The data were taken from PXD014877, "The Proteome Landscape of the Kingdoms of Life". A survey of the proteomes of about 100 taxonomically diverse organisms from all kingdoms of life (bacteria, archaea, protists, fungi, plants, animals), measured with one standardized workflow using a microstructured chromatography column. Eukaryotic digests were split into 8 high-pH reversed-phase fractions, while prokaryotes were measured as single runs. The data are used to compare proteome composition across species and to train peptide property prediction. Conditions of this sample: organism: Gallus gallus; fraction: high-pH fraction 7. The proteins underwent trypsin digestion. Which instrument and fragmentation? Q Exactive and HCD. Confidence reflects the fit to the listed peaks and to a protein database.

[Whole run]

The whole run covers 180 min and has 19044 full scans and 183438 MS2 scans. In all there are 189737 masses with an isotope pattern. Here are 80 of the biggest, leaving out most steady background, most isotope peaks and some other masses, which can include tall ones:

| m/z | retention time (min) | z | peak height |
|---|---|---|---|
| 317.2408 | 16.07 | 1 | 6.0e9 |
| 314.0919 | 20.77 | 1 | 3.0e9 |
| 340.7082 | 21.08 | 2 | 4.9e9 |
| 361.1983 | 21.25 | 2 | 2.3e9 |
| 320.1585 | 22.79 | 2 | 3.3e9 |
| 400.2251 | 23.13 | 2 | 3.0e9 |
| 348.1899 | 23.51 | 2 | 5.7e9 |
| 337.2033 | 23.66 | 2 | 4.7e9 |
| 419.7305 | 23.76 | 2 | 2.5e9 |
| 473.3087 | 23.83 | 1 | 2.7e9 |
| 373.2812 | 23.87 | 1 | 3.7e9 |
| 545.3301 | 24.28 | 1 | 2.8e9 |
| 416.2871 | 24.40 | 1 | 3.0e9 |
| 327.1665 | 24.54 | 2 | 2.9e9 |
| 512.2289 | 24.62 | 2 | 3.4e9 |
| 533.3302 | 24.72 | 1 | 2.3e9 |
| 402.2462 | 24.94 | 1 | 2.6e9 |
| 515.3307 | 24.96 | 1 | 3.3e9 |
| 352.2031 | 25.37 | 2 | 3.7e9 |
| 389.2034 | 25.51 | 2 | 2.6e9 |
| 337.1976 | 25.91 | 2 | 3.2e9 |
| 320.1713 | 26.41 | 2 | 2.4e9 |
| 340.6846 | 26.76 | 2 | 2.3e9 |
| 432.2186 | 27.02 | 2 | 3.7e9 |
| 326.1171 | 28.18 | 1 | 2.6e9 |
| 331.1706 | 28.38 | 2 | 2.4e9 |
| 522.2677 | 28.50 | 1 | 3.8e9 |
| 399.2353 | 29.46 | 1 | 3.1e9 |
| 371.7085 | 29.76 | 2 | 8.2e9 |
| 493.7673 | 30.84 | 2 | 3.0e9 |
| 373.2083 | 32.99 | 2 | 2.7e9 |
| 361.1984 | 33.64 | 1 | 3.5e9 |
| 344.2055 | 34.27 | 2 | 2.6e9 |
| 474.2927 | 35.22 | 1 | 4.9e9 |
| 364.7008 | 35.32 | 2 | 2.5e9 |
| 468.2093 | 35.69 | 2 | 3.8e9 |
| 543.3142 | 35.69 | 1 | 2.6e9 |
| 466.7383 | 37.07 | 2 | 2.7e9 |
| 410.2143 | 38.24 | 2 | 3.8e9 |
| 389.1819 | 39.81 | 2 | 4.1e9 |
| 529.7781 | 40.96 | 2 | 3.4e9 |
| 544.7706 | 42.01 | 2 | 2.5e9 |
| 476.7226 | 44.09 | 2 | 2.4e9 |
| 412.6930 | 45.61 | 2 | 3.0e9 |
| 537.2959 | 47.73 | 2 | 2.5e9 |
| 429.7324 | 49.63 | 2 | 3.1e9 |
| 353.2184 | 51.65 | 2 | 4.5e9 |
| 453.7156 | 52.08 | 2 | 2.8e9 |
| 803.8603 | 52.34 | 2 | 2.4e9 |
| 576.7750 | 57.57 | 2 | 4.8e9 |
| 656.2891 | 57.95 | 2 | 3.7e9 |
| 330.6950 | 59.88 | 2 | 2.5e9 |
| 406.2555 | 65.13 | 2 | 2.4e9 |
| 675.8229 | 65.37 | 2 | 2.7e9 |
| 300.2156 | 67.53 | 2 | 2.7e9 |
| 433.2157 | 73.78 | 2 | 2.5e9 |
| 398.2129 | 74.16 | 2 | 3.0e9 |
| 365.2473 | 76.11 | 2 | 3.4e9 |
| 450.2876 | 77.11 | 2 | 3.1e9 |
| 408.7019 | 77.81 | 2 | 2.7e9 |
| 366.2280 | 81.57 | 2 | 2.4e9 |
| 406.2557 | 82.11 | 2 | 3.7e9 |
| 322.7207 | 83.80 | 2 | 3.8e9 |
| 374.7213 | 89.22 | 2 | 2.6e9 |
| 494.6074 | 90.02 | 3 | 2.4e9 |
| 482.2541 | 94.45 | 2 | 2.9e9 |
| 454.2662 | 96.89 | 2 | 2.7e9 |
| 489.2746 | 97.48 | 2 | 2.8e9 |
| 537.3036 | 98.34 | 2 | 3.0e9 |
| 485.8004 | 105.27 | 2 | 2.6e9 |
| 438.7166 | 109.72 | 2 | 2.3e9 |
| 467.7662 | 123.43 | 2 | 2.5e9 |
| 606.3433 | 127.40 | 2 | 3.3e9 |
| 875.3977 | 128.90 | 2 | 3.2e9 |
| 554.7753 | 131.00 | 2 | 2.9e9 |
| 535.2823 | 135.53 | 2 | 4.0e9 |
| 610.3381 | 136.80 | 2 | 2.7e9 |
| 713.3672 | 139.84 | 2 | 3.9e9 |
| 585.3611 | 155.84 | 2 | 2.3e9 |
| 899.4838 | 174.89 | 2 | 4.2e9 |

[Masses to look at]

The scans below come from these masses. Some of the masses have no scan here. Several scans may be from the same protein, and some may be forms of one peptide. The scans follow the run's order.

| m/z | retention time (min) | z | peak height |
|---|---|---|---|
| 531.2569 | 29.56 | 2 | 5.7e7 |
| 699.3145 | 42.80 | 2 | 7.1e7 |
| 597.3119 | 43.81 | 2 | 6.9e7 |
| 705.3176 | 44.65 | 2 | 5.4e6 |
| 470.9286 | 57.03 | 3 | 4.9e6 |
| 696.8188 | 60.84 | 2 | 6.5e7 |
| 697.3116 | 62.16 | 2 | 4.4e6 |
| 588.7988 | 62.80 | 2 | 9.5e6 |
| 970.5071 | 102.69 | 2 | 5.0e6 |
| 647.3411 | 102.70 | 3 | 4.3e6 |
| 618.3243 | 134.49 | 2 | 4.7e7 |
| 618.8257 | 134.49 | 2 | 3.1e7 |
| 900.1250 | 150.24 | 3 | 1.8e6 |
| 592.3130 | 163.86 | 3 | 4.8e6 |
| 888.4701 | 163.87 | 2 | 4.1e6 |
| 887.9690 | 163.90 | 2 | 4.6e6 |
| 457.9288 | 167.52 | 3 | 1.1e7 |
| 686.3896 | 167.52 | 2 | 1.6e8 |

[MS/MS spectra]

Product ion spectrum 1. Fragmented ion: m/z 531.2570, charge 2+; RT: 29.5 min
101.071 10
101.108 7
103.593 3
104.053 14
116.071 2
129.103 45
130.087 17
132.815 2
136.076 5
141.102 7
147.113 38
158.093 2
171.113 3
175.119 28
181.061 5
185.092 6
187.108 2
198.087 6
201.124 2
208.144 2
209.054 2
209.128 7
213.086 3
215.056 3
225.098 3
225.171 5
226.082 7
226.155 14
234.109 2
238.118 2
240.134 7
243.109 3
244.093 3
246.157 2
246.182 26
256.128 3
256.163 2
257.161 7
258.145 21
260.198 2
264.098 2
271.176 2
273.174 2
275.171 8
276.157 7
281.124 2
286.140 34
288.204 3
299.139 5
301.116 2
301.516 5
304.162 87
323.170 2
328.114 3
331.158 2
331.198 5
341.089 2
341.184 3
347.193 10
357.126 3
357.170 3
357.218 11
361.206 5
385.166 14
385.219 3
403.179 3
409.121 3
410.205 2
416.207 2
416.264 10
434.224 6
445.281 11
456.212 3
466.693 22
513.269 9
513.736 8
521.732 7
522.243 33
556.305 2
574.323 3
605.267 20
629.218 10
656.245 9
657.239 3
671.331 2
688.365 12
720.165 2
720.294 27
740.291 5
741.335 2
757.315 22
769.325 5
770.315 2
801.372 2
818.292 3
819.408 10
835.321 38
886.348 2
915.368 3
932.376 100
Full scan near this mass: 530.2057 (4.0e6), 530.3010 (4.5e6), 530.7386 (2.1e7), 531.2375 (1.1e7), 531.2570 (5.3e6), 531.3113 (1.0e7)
Marked peaks: 147.113 is y1; 275.171 is y2; 445.281 is y4; 574.323 is y5; 688.365 is y6; 819.408 is y7; 410.205 is y7 2+; 243.109 is b2; 129.103 is y1-H2O; 130.087 is y1-NH3; 257.161 is y2-H2O; 258.145 is y2-NH3; 556.305 is y5-H2O; 671.331 is y6-NH3; 225.098 is b2-H2O; 226.082 is b2-NH3; 357.126 is b3-NH3; 656.245 is b6-H2O; 657.239 is b6-NH3; 769.325 is b7-H2O; 770.315 is b7-NH3; 101.071 is a1; 522.243 is precursor-H2O 2+; 301.116 is int(NEG); 101.108 is K immonium; 104.053 is M immonium
Possible sequences:
#1 QNMNEGIQK | 99%
From: Kinectin (KTN1, Q90631)

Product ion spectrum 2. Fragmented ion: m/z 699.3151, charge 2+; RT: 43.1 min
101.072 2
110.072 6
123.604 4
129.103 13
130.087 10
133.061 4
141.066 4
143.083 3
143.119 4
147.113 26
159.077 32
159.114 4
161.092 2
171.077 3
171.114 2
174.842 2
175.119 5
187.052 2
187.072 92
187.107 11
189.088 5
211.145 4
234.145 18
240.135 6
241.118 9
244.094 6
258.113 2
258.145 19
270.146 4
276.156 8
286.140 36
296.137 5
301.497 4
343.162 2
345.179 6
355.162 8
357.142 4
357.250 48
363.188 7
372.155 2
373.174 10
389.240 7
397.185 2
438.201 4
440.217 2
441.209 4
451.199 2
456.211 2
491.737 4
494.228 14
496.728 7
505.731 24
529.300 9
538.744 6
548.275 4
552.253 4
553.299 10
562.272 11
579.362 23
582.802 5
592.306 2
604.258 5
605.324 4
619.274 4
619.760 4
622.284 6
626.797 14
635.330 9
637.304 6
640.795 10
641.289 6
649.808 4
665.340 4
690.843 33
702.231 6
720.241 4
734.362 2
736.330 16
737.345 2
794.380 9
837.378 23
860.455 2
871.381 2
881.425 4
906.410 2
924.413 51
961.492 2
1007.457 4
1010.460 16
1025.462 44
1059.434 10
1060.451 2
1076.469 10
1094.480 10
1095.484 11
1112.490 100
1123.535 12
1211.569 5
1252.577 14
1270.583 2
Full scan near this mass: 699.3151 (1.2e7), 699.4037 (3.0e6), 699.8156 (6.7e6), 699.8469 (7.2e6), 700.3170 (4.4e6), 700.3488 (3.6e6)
Marked peaks: 147.113 is y1; 234.145 is y2; 363.188 is y3; 494.228 is y4; 622.284 is y5; 736.330 is y6; 837.378 is y7; 924.413 is y8; 1025.462 is y9; 1112.490 is y10; 1211.569 is y11; 187.072 is b2; 286.140 is b3; 373.174 is b4; 129.103 is y1-H2O; 130.087 is y1-NH3; 345.179 is y3-H2O; 1094.480 is y10-H2O; 355.162 is b4-H2O; 456.211 is b5-H2O; 159.077 is a2; 258.145 is a3; 143.119 is int(AV-CO); 159.114 is int(VS-CO); 161.092 is int(ST-CO); 171.077 is int(ST-H2O); 171.114 is int(AV); 187.107 is int(VS); 189.088 is int(ST); 101.072 is Q immonium; 1095.484 is y10-H2O isotope
Possible sequences:
#1 DAVSTSTNQMESK | 99%
From: Kinectin (KTN1, Q90631)

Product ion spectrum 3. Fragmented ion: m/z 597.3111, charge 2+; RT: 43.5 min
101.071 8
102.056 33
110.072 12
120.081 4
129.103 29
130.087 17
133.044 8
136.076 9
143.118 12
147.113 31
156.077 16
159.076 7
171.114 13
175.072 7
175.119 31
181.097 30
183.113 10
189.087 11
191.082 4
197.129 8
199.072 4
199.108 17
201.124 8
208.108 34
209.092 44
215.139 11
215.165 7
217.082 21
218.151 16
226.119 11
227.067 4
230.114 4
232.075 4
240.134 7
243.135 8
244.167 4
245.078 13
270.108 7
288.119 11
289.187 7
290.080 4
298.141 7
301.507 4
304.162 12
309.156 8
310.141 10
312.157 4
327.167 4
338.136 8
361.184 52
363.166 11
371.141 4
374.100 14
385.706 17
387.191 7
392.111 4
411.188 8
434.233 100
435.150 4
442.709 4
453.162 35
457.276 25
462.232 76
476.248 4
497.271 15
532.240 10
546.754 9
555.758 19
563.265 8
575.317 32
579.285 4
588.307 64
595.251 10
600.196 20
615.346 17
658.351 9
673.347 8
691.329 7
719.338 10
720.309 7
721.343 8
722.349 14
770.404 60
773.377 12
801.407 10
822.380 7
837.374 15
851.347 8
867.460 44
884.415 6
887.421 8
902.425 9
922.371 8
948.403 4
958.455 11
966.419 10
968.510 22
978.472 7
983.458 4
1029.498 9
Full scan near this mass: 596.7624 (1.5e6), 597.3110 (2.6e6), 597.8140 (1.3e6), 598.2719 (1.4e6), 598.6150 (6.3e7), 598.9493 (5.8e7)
Marked peaks: 147.113 is y1; 218.151 is y2; 289.187 is y3; 457.276 is y5; 673.347 is y7; 770.404 is y8; 385.706 is y8 2+; 867.460 is y9; 434.233 is y9 2+; 968.510 is y10; 226.119 is b2; 327.167 is b3; 129.103 is y1-H2O; 130.087 is y1-NH3; 201.124 is y2-NH3; 476.248 is y10-NH3 2+; 208.108 is b2-H2O; 209.092 is b2-NH3; 309.156 is b3-H2O; 310.141 is b3-NH3; 719.338 is b7-H2O; 887.421 is b9-H2O; 958.455 is b10-H2O; 1029.498 is b11-H2O; 101.071 is a1; 588.307 is precursor-H2O 2+; 240.134 is int(PAA); 298.141 is int(EPA); 411.188 is int(PPSE); 102.056 is E immonium
Possible sequences:
#1 QPTPPSEPAAAK | 99%
From: Kinectin (KTN1, Q90631)

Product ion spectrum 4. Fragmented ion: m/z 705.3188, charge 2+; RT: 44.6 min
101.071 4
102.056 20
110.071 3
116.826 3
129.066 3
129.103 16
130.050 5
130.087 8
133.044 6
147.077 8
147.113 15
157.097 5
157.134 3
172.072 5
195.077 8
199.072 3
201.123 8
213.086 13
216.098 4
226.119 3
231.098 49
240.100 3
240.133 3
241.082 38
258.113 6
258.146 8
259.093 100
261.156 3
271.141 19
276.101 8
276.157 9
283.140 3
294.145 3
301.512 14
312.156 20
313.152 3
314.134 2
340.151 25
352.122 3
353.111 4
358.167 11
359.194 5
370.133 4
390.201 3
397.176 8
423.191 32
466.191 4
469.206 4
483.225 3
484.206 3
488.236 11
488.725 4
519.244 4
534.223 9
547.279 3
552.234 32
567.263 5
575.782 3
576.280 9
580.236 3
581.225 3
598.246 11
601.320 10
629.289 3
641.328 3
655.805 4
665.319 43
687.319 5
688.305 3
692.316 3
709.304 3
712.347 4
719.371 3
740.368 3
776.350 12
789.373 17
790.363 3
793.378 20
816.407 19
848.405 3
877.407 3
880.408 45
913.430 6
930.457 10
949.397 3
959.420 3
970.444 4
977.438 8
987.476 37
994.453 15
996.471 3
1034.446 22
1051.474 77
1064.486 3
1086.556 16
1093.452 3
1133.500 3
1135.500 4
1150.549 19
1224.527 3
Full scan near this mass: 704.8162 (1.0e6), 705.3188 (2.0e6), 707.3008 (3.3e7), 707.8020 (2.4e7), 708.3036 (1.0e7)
Marked peaks: 147.113 is y1; 276.157 is y2; 423.191 is y3; 552.234 is y4; 665.319 is y5; 793.378 is y6; 880.408 is y7; 994.453 is y8; 1051.474 is y9; 1150.549 is y10; 575.782 is y10 2+; 259.093 is b2; 358.167 is b3; 129.103 is y1-H2O; 130.087 is y1-NH3; 258.146 is y2-H2O; 359.194 is y3-CH4SO; 488.236 is y4-CH4SO; 534.223 is y4-H2O; 601.320 is y5-CH4SO; 776.350 is y6-NH3; 816.407 is y7-CH4SO; 930.457 is y8-CH4SO; 488.725 is y8-H2O 2+; 987.476 is y9-CH4SO; 1034.446 is y9-NH3; 567.263 is y10-NH3 2+; 241.082 is b2-H2O; 340.151 is b3-H2O; 397.176 is b4-H2O; 598.246 is b6-H2O; 102.056 is a1; 231.098 is a2; 157.097 is int(VG); 172.072 is int(GN); 216.098 is int(SQ); 271.141 is int(VGN); 101.071 is Q immonium; 576.280 is y10 2+ isotope
Possible sequences:
#1 EEVGNSQLEM[Oxidation]EK at M+1 | 99%
From: Kinectin (KTN1, Q90631)

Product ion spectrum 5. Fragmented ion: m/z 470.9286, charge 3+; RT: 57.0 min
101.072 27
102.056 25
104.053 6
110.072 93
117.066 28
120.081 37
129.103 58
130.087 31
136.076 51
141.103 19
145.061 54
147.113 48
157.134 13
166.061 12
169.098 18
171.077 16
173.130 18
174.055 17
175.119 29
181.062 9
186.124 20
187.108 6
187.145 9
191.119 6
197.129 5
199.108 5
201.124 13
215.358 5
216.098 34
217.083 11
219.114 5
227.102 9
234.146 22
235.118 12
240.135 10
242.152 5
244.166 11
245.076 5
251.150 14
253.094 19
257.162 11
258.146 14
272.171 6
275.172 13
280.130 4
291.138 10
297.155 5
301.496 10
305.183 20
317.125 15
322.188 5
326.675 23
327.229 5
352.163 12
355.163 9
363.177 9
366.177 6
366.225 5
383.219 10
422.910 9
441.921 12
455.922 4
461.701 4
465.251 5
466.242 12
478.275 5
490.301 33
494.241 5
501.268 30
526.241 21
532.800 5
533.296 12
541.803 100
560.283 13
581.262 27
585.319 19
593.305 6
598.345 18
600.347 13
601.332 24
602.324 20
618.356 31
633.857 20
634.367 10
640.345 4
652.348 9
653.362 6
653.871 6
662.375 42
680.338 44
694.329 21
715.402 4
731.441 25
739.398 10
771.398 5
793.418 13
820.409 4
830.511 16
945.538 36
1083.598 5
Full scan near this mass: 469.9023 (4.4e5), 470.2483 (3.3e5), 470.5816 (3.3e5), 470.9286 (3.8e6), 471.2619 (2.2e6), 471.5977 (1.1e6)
Marked peaks: 147.113 is y1; 234.146 is y2; 305.183 is y3; 490.301 is y4; 618.356 is y5; 731.441 is y6; 366.225 is y6 2+; 830.511 is y7; 945.538 is y8; 541.803 is y9 2+; 598.345 is y10 2+; 422.910 is y11 3+; 662.375 is y12 2+; 441.921 is y12 3+; 145.061 is b2; 216.098 is b3; 466.242 is b5; 291.138 is b6 2+; 680.338 is b7; 793.418 is b8; 129.103 is y1-H2O; 130.087 is y1-NH3; 600.347 is y5-H2O; 601.332 is y5-NH3; 532.800 is y9-H2O 2+; 653.362 is y12-H2O 2+; 117.066 is a2; 465.251 is precursor-NH3 3+; 242.152 is int(LQ); 251.150 is int(IH); 253.094 is int(HD); 257.162 is int(K[Carbamidomethyl]A); 322.188 is int(AIH); 352.163 is int(HDV); 366.177 is int(IHD); 101.072 is Q immonium; 110.072 is H immonium
Possible sequences:
#1 SGAIHDVLQK[Carbamidomethyl]ASK | 90%
From: Kinectin (KTN1, Q90631)

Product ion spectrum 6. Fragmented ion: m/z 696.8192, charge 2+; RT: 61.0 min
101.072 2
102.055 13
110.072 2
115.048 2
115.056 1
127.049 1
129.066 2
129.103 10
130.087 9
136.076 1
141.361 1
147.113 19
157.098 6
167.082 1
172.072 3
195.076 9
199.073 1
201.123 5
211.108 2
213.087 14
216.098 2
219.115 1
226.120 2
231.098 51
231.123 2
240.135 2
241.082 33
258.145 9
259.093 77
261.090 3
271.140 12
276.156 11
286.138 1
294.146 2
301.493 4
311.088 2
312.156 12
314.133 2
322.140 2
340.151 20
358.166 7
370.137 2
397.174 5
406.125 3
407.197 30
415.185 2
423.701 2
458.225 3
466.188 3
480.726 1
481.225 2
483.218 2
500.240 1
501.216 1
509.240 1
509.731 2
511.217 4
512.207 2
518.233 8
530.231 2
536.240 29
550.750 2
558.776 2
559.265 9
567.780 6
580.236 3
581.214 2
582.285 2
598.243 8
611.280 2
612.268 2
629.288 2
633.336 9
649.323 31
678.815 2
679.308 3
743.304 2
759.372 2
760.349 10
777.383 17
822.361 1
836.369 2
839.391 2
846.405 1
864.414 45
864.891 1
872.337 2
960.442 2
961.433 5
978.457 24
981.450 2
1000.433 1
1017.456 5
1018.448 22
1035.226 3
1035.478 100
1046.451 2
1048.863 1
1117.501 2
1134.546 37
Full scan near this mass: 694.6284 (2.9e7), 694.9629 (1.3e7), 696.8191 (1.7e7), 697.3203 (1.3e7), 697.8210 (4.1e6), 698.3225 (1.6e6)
Marked peaks: 147.113 is y1; 276.156 is y2; 407.197 is y3; 536.240 is y4; 649.323 is y5; 777.383 is y6; 864.414 is y7; 978.457 is y8; 1035.478 is y9; 1134.546 is y10; 567.780 is y10 2+; 259.093 is b2; 415.185 is b4; 129.103 is y1-H2O; 130.087 is y1-NH3; 258.145 is y2-H2O; 759.372 is y6-H2O; 760.349 is y6-NH3; 846.405 is y7-H2O; 423.701 is y7-H2O 2+; 960.442 is y8-H2O; 961.433 is y8-NH3; 480.726 is y8-H2O 2+; 1018.448 is y9-NH3; 509.240 is y9-H2O 2+; 509.731 is y9-NH3 2+; 558.776 is y10-H2O 2+; 559.265 is y10-NH3 2+; 241.082 is b2-H2O; 340.151 is b3-H2O; 397.174 is b4-H2O; 511.217 is b5-H2O; 598.243 is b6-H2O; 839.391 is b8-H2O; 102.055 is a1; 231.098 is a2; 157.098 is int(VG); 172.072 is int(GN); 216.098 is int(SQ); 261.090 is int(EM); 271.140 is int(VGN); 286.138 is int(EVG); 458.225 is int(SQLE); 101.072 is Q immonium
Possible sequences:
#1 EEVGNSQLEMEK | 99%
From: Kinectin (KTN1, Q90631)

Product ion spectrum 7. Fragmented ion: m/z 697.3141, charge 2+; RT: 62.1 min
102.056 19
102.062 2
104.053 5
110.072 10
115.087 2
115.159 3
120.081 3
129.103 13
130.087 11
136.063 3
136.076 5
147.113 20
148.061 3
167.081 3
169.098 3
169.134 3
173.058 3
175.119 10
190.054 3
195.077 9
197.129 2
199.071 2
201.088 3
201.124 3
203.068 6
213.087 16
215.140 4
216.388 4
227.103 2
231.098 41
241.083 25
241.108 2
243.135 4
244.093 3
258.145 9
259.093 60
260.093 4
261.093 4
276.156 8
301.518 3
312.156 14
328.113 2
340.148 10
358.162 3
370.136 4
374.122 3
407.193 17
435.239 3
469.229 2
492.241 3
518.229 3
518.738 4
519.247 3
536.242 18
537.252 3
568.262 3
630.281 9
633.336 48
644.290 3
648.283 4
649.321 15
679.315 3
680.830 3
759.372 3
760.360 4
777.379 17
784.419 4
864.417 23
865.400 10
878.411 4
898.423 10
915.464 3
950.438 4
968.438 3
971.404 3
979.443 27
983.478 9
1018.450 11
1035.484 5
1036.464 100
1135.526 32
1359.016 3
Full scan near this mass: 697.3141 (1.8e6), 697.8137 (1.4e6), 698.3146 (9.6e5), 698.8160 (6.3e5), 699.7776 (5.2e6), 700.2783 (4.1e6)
Compared with scan 6, the neutral mass is about 0.99 Da heavier. Shared peaks include scan 6's b2, y1, y2, y3, y4, y5, y6 and y7. Moved by the same mass, divided by the ion's charge: that scan's y8 to 979.443, y9 to 1036.464, y10 to 1135.526, y10 2+ to 568.262.
Marked peaks: 147.113 is y1; 276.156 is y2; 407.193 is y3; 536.242 is y4; 649.321 is y5; 777.379 is y6; 864.417 is y7; 979.443 is y8; 1036.464 is y9; 518.738 is y9 2+; 1135.526 is y10; 568.262 is y10 2+; 259.093 is b2; 358.162 is b3; 129.103 is y1-H2O; 130.087 is y1-NH3; 258.145 is y2-H2O; 518.229 is y4-H2O; 759.372 is y6-H2O; 760.360 is y6-NH3; 1018.450 is y9-H2O; 241.083 is b2-H2O; 340.148 is b3-H2O; 102.056 is a1; 231.098 is a2; 173.058 is int(GN[Deamidated]); 203.068 is int(N[Deamidated]S); 215.140 is int(LE-CO); 243.135 is int(LE); 261.093 is int(EM); 104.053 is M immonium
Possible sequences:
#1 EEVGN[Deamidated]SQLEMEK | 98%
From: Kinectin (KTN1, Q90631)

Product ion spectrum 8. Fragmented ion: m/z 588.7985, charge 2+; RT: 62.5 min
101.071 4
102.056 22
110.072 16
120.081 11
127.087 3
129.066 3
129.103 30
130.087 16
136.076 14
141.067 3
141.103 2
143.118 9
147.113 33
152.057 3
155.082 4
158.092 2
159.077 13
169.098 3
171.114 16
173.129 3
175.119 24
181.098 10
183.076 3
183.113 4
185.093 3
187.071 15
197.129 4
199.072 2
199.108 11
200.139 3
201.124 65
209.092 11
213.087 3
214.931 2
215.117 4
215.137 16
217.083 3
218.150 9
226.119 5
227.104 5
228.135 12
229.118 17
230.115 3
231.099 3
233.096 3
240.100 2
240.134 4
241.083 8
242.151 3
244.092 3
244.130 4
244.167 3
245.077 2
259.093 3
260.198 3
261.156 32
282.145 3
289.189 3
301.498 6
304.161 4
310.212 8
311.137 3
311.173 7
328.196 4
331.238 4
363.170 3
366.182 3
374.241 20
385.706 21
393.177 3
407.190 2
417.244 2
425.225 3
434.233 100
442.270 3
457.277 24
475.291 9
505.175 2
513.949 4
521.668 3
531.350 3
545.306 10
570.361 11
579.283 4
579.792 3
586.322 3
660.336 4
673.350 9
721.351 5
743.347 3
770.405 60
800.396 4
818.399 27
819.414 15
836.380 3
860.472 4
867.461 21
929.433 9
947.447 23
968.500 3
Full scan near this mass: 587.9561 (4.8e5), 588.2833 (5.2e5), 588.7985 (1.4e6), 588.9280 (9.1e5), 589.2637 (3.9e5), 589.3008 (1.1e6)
Against scan 3, the neutral mass is about 17.03 Da lighter. Shared peaks include that scan's y3, y5, y7, y8, y8 2+, y9, y9 2+ and y10. Shifted by that mass: that scan's b2 to 209.092.
Marked peaks: 147.113 is y1; 218.150 is y2; 289.189 is y3; 457.277 is y5; 586.322 is y6; 673.350 is y7; 770.405 is y8; 385.706 is y8 2+; 867.461 is y9; 434.233 is y9 2+; 968.500 is y10; 209.092 is b2; 407.190 is b4; 129.103 is y1-H2O; 130.087 is y1-NH3; 200.139 is y2-H2O; 201.124 is y2-NH3; 425.225 is y9-H2O 2+; 181.098 is a2; 282.145 is a3; 579.792 is precursor-H2O 2+; 141.103 is int(PA-CO); 169.098 is int(PA); 171.114 is int(PT-CO); 185.093 is int(PS); 199.072 is int(SE-H2O); 199.108 is int(PT); 217.083 is int(SE); 227.104 is int(EP); 240.134 is int(PAA); 311.173 is int(PAAA); 101.071 is Q immonium; 102.056 is E immonium
Possible sequences:
#1 [Gln->pyro-Glu]-QPTPPSEPAAAK | 99%
From: Kinectin (KTN1, Q90631)

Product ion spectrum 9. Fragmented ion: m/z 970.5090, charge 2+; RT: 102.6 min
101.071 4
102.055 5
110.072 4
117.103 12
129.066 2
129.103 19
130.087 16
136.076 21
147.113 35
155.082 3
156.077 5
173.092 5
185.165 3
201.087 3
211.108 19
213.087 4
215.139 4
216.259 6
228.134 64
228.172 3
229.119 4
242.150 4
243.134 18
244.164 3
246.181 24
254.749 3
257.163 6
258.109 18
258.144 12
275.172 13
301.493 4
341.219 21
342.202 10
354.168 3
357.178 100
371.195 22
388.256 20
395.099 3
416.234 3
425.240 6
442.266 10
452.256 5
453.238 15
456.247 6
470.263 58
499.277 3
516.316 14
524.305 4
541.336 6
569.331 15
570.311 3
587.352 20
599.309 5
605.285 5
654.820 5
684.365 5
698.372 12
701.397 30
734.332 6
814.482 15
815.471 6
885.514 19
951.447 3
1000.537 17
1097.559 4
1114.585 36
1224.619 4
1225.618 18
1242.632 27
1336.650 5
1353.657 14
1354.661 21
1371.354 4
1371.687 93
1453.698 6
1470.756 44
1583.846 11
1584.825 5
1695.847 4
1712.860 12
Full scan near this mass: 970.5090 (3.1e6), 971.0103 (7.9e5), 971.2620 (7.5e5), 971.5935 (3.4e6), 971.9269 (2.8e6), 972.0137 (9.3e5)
Marked peaks: 147.113 is y1; 275.172 is y2; 388.256 is y3; 516.316 is y4; 587.352 is y5; 701.397 is y6; 814.482 is y7; 885.514 is y8; 1000.537 is y9; 1114.585 is y10; 1371.687 is y12; 1470.756 is y13; 1583.846 is y14; 228.134 is b2; 357.178 is b3; 470.263 is b4; 569.331 is b5; 698.372 is b6; 1353.657 is b12; 129.103 is y1-H2O; 130.087 is y1-NH3; 257.163 is y2-H2O; 258.144 is y2-NH3; 684.365 is y6-NH3; 1097.559 is y10-NH3; 1225.618 is y11-NH3; 1354.661 is y12-NH3; 1695.847 is y15-NH3; 211.108 is b2-NH3; 452.256 is b4-H2O; 453.238 is b4-NH3; 1336.650 is b12-NH3; 442.266 is a4; 541.336 is a5; 215.139 is int(EL-CO); 229.119 is int(VE); 242.150 is int(QL); 243.134 is int(EL); 258.109 is int(QE); 342.202 is int(ELV); 371.195 is int(QEL); 101.071 is Q immonium; 102.055 is E immonium
Possible sequences:
#1 VQELVEQNDALNAQLQK | 99%
From: Kinectin (KTN1, Q90631)

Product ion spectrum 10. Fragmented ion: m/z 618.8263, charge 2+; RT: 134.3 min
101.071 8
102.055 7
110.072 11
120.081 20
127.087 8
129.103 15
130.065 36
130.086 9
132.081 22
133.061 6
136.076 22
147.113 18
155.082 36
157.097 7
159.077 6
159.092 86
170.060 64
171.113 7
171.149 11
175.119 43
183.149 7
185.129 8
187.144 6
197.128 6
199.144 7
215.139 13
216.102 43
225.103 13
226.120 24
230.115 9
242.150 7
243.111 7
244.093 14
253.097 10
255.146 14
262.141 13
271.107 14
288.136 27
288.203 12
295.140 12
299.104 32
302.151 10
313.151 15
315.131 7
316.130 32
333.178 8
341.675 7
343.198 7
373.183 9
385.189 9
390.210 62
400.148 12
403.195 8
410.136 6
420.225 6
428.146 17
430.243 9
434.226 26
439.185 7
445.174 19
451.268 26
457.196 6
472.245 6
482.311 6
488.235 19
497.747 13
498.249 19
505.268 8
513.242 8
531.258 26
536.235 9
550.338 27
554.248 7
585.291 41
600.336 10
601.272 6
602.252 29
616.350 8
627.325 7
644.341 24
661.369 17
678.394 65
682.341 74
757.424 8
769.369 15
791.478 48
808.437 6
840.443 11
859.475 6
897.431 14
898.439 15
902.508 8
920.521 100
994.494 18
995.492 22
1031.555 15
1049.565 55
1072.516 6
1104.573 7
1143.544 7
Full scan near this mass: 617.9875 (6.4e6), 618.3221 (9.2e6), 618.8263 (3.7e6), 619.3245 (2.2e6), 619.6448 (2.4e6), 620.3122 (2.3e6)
Marked peaks: 175.119 is y1; 288.203 is y2; 451.268 is y3; 550.338 is y4; 678.394 is y5; 791.478 is y6; 920.521 is y7; 1049.565 is y8; 316.130 is b2; 445.174 is b3; 661.369 is y5-NH3; 902.508 is y7-H2O; 1031.555 is y8-H2O; 288.136 is a2; 101.071 is Q immonium; 102.055 is E immonium; 136.076 is Y immonium; 159.092 is W immonium
Possible sequences:
#1 WEEIQVYLR at M+1 | 99%
From: Kinectin (KTN1, Q90631)

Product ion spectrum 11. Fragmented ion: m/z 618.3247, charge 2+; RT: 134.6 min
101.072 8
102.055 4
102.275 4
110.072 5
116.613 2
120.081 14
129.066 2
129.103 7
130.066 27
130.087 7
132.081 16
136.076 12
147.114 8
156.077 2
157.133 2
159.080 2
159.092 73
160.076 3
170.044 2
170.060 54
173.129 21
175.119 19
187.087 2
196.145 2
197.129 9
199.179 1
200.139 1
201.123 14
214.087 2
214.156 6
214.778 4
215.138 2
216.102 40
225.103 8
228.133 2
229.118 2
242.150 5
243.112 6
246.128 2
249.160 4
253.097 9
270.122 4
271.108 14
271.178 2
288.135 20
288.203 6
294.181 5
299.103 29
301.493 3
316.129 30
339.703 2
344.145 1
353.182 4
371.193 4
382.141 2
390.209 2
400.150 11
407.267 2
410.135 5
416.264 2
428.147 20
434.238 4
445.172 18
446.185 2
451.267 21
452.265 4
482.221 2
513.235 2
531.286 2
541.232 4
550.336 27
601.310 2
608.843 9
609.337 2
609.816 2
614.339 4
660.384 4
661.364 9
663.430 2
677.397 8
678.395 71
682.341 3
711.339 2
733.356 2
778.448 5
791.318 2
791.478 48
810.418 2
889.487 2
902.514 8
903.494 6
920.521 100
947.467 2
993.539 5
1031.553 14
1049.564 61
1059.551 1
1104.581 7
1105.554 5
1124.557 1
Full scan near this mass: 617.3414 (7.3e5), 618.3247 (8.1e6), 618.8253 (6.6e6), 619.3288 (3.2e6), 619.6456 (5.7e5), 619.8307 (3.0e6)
Marked peaks: 175.119 is y1; 288.203 is y2; 451.267 is y3; 550.336 is y4; 678.395 is y5; 339.703 is y5 2+; 791.478 is y6; 920.521 is y7; 1049.564 is y8; 316.129 is b2; 445.172 is b3; 271.178 is y2-NH3; 434.238 is y3-NH3; 661.364 is y5-NH3; 902.514 is y7-H2O; 903.494 is y7-NH3; 1031.553 is y8-H2O; 288.135 is a2; 609.816 is precursor-NH3 2+; 200.139 is int(QV-CO); 214.156 is int(IQ-CO); 228.133 is int(QV); 242.150 is int(IQ); 353.182 is int(EIQ-H2O); 371.193 is int(EIQ); 101.072 is Q immonium; 102.055 is E immonium; 136.076 is Y immonium; 159.092 is W immonium
Possible sequences:
#1 WEEIQVYLR | 99%
From: Kinectin (KTN1, Q90631)

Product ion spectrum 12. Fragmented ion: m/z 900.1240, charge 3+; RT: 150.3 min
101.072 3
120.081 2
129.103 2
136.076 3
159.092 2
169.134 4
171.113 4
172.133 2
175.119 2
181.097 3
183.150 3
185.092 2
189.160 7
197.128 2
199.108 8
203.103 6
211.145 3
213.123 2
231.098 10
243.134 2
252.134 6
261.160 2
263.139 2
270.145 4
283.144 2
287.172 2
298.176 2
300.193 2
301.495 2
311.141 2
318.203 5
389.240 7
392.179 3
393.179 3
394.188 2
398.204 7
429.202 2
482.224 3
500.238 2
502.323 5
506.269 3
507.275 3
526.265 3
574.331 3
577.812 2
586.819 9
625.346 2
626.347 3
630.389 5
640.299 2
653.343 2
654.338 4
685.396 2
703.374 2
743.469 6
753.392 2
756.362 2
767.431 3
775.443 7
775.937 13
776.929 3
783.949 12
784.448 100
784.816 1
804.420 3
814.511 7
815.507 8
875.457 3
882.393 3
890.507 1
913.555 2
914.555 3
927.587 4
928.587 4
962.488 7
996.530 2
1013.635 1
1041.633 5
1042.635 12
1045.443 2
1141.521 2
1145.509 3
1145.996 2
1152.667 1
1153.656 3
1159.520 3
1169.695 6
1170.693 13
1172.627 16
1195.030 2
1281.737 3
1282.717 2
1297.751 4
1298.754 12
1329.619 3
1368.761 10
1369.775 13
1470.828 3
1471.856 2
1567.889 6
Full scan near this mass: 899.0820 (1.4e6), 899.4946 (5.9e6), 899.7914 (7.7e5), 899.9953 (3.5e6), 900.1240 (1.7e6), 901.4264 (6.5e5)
Marked peaks: 175.119 is y1; 574.331 is y6; 703.374 is y7; 804.420 is y8; 875.457 is y9; 962.488 is y10; 1172.627 is y12; 586.819 is y12 2+; 1368.761 is y14; 1159.520 is b11; 1329.619 is b13; 577.812 is y12-H2O 2+; 101.072 is Q immonium; 1369.775 is y14 isotope
Possible sequences:
#1 LSDALGTDEEQVAPVPLSATEASAGIR at M+1 | 90%
From: Kinectin (KTN1, Q90631)

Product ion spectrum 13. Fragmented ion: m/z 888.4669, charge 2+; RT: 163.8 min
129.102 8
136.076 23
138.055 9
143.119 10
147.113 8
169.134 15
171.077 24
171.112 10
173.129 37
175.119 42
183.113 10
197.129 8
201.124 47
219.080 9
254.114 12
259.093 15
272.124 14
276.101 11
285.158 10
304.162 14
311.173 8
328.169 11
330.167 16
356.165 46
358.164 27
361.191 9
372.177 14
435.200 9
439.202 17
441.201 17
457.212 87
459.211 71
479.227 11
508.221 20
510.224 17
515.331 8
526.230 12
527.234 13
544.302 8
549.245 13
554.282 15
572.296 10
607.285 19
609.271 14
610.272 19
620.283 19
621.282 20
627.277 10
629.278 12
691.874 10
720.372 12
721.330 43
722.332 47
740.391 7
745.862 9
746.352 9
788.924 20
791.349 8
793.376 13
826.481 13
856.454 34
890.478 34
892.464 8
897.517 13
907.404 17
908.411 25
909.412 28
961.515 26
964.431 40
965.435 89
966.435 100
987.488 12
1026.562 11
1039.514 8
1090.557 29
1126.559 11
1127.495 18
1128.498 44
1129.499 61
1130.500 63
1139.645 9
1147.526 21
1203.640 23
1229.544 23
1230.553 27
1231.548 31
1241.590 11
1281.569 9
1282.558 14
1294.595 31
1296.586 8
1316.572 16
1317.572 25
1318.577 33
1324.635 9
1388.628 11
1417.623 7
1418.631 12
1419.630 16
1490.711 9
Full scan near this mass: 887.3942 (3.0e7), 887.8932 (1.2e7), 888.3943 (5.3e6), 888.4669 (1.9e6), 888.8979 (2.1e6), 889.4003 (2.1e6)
Marked peaks: 147.113 is y1; 479.227 is y4; 607.285 is y5; 720.372 is y6; 890.478 is y8; 961.515 is y9; 1090.557 is y10; 1203.640 is y11; 201.124 is b2; 330.167 is b3; 459.211 is b4; 572.296 is b5; 129.102 is y1-H2O; 826.481 is y8-CH4SO; 897.517 is y9-CH4SO; 1026.562 is y10-CH4SO; 1139.645 is y11-CH4SO; 183.113 is b2-H2O; 441.201 is b4-H2O; 554.282 is b5-H2O; 173.129 is a2; 544.302 is a5
Possible sequences:
#1 TVEELLEAGLIQM[Oxidation]ANK at M+1 | 99%
From: Kinectin (KTN1, Q90631)

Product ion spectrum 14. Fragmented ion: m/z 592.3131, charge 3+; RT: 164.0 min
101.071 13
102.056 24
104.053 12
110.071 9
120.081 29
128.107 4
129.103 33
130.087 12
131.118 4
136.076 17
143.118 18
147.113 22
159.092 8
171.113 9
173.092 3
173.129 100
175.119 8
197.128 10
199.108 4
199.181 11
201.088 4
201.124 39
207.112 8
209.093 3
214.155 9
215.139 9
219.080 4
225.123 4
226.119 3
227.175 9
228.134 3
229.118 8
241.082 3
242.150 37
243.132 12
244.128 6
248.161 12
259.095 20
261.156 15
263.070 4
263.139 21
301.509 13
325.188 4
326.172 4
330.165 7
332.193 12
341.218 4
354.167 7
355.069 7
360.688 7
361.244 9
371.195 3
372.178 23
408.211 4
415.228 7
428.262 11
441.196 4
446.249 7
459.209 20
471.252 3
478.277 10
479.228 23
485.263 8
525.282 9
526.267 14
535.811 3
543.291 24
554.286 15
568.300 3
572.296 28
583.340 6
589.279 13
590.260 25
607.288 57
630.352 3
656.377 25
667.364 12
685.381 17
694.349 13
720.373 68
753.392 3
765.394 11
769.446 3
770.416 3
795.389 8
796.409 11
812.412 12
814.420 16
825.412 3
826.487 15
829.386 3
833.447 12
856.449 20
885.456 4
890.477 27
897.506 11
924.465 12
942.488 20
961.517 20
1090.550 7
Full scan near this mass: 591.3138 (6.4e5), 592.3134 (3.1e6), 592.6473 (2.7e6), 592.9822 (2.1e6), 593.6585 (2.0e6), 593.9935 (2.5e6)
Marked peaks: 147.113 is y1; 261.156 is y2; 332.193 is y3; 479.228 is y4; 607.288 is y5; 720.373 is y6; 360.688 is y6 2+; 833.447 is y7; 890.477 is y8; 961.517 is y9; 1090.550 is y10; 201.124 is b2; 330.165 is b3; 459.209 is b4; 572.296 is b5; 685.381 is b6; 814.420 is b7; 885.456 is b8; 942.488 is b9; 129.103 is y1-H2O; 130.087 is y1-NH3; 244.128 is y2-NH3; 415.228 is y4-CH4SO; 543.291 is y5-CH4SO; 590.260 is y5-NH3; 656.377 is y6-CH4SO; 441.196 is b4-H2O; 554.286 is b5-H2O; 667.364 is b6-H2O; 796.409 is b7-H2O; 924.465 is b9-H2O; 173.129 is a2; 143.118 is int(GL-CO); 171.113 is int(GL); 173.092 is int(EA-CO); 199.181 is int(LL-CO); 201.088 is int(EA); 214.155 is int(IQ-CO); 219.080 is int(M[Oxidation]A); 227.175 is int(LL); 229.118 is int(VE); 241.082 is int(EE-H2O); 242.150 is int(IQ); 259.095 is int(EE); 354.167 is int(EEL-H2O); 371.195 is int(LEAG); 372.178 is int(EEL); 485.263 is int(EELL); 101.071 is Q immonium; 102.056 is E immonium; 104.053 is M immonium
Possible sequences:
#1 TVEELLEAGLIQM[Oxidation]ANK | 99%
From: Kinectin (KTN1, Q90631)

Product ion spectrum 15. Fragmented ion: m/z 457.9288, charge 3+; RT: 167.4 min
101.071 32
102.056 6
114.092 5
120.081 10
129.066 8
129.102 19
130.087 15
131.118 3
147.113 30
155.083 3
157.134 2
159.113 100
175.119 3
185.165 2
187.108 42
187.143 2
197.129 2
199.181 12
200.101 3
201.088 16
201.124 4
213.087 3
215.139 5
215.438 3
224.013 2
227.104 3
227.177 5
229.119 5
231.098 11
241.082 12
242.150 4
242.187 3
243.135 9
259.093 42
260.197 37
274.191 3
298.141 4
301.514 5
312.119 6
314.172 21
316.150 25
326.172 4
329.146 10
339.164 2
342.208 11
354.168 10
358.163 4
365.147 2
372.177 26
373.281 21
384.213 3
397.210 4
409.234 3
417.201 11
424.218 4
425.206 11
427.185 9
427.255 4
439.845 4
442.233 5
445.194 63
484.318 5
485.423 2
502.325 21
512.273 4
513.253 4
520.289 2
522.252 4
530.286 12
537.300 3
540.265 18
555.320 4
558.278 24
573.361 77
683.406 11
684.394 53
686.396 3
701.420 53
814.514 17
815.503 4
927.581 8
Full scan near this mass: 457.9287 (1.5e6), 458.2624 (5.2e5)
Marked peaks: 147.113 is y1; 260.197 is y2; 373.281 is y3; 187.143 is y3 2+; 502.325 is y4; 573.361 is y5; 701.420 is y6; 927.581 is y8; 187.108 is b2; 316.150 is b3; 445.194 is b4; 558.278 is b5; 129.102 is y1-H2O; 130.087 is y1-NH3; 242.187 is y2-H2O; 484.318 is y4-H2O; 683.406 is y6-H2O; 684.394 is y6-NH3; 342.208 is y6-H2O 2+; 298.141 is b3-H2O; 427.185 is b4-H2O; 540.265 is b5-H2O; 159.113 is a2; 417.201 is a4; 530.286 is a5; 686.396 is precursor 2+; 199.181 is int(LL-CO); 200.101 is int(QA); 201.088 is int(AE); 201.124 is int(VE-CO); 215.139 is int(EL-CO); 227.177 is int(LL); 229.119 is int(VE); 231.098 is int(EE-CO); 241.082 is int(EE-H2O); 242.150 is int(LQ); 243.135 is int(EL); 259.093 is int(EE); 314.172 is int(AEI); 329.146 is int(QAE); 354.168 is int(EEL-H2O); 358.163 is int(VEE); 372.177 is int(EEL); 427.255 is int(AEIL); 442.233 is int(LQAE); 101.071 is Q immonium; 102.056 is E immonium
Possible sequences:
#1 SVEELLQAEILK | 99%
From: Kinectin (KTN1, Q90631)

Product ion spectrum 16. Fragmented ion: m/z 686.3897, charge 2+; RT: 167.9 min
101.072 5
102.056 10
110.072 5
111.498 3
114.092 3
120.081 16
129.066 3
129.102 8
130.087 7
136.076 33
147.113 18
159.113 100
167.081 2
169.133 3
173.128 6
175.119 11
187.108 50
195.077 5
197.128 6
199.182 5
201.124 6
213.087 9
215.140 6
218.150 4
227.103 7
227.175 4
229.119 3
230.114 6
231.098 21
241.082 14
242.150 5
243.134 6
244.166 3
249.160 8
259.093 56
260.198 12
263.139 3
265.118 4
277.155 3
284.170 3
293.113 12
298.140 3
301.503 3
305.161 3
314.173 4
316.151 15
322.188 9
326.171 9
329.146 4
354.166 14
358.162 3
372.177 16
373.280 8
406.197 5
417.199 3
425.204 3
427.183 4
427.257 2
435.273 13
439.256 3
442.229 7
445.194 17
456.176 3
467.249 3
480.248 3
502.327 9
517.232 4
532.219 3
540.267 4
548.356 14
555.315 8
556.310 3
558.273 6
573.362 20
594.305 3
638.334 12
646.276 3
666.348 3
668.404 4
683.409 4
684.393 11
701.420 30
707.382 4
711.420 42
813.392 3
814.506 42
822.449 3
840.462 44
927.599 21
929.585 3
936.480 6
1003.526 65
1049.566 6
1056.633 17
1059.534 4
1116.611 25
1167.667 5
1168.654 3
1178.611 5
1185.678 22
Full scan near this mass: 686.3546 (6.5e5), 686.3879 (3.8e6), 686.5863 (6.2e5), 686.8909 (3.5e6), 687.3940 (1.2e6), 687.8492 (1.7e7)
The same neutral mass as scan 15, in a different charge state and at about the same time. The peaks in common include scan 15's b4, b5, y1, y2, y3, y4, y5 and y6.
Marked peaks: 147.113 is y1; 260.198 is y2; 373.280 is y3; 502.327 is y4; 573.362 is y5; 701.420 is y6; 814.506 is y7; 1056.633 is y9; 1185.678 is y10; 187.108 is b2; 316.151 is b3; 445.194 is b4; 558.273 is b5; 129.102 is y1-H2O; 130.087 is y1-NH3; 683.409 is y6-H2O; 684.393 is y6-NH3; 1167.667 is y10-H2O; 1168.654 is y10-NH3; 298.140 is b3-H2O; 427.183 is b4-H2O; 540.267 is b5-H2O; 159.113 is a2; 417.199 is a4; 314.173 is int(AEI); 329.146 is int(QAE); 354.166 is int(EEL-H2O); 358.162 is int(VEE); 372.177 is int(EEL); 427.257 is int(AEIL); 442.229 is int(LQAE); 101.072 is Q immonium; 102.056 is E immonium
Possible sequences:
#1 SVEELLQAEILK | 99%
From: Kinectin (KTN1, Q90631)

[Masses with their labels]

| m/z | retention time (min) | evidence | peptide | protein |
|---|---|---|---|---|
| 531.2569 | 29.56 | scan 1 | QNMNEGIQK | KTN1 |
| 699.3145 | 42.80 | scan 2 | DAVSTSTNQMESK | KTN1 |
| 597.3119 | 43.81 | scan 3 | QPTPPSEPAAAK | KTN1 |
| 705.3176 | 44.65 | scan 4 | EEVGNSQLEM[Oxidation]EK at M+1 | KTN1 |
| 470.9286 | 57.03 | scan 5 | SGAIHDVLQK[Carbamidomethyl]ASK | KTN1 |
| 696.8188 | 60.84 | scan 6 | EEVGNSQLEMEK | KTN1 |
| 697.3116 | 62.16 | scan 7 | EEVGN[Deamidated]SQLEMEK | KTN1 |
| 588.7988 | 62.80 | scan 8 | [Gln->pyro-Glu]-QPTPPSEPAAAK | KTN1 |
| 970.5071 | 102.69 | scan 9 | VQELVEQNDALNAQLQK | KTN1 |
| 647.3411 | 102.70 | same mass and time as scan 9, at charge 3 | VQELVEQNDALNAQLQK | KTN1 |
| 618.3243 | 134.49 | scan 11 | WEEIQVYLR | KTN1 |
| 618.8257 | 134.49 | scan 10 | WEEIQVYLR at M+1 | KTN1 |
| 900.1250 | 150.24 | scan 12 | LSDALGTDEEQVAPVPLSATEASAGIR at M+1 | KTN1 |
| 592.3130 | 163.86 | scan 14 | TVEELLEAGLIQM[Oxidation]ANK | KTN1 |
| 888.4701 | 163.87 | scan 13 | TVEELLEAGLIQM[Oxidation]ANK at M+1 | KTN1 |
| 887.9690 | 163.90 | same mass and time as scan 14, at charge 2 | TVEELLEAGLIQM[Oxidation]ANK | KTN1 |
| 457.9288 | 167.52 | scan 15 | SVEELLQAEILK | KTN1 |
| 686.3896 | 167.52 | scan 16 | SVEELLQAEILK | KTN1 |

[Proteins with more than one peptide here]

- Scans 1, 2, 3, 4, 5, 6, 7, 8, 9, 10, 11, 12, 13, 14, 15 and 16: 10 peptides of Kinectin (KTN1, Q90631). These scans cover residues 86-112, 151-162, 251-259, 306-318, 425-437, 491-499, 565-581, 749-764, 815-826 and 846-857 of its 1364 residues.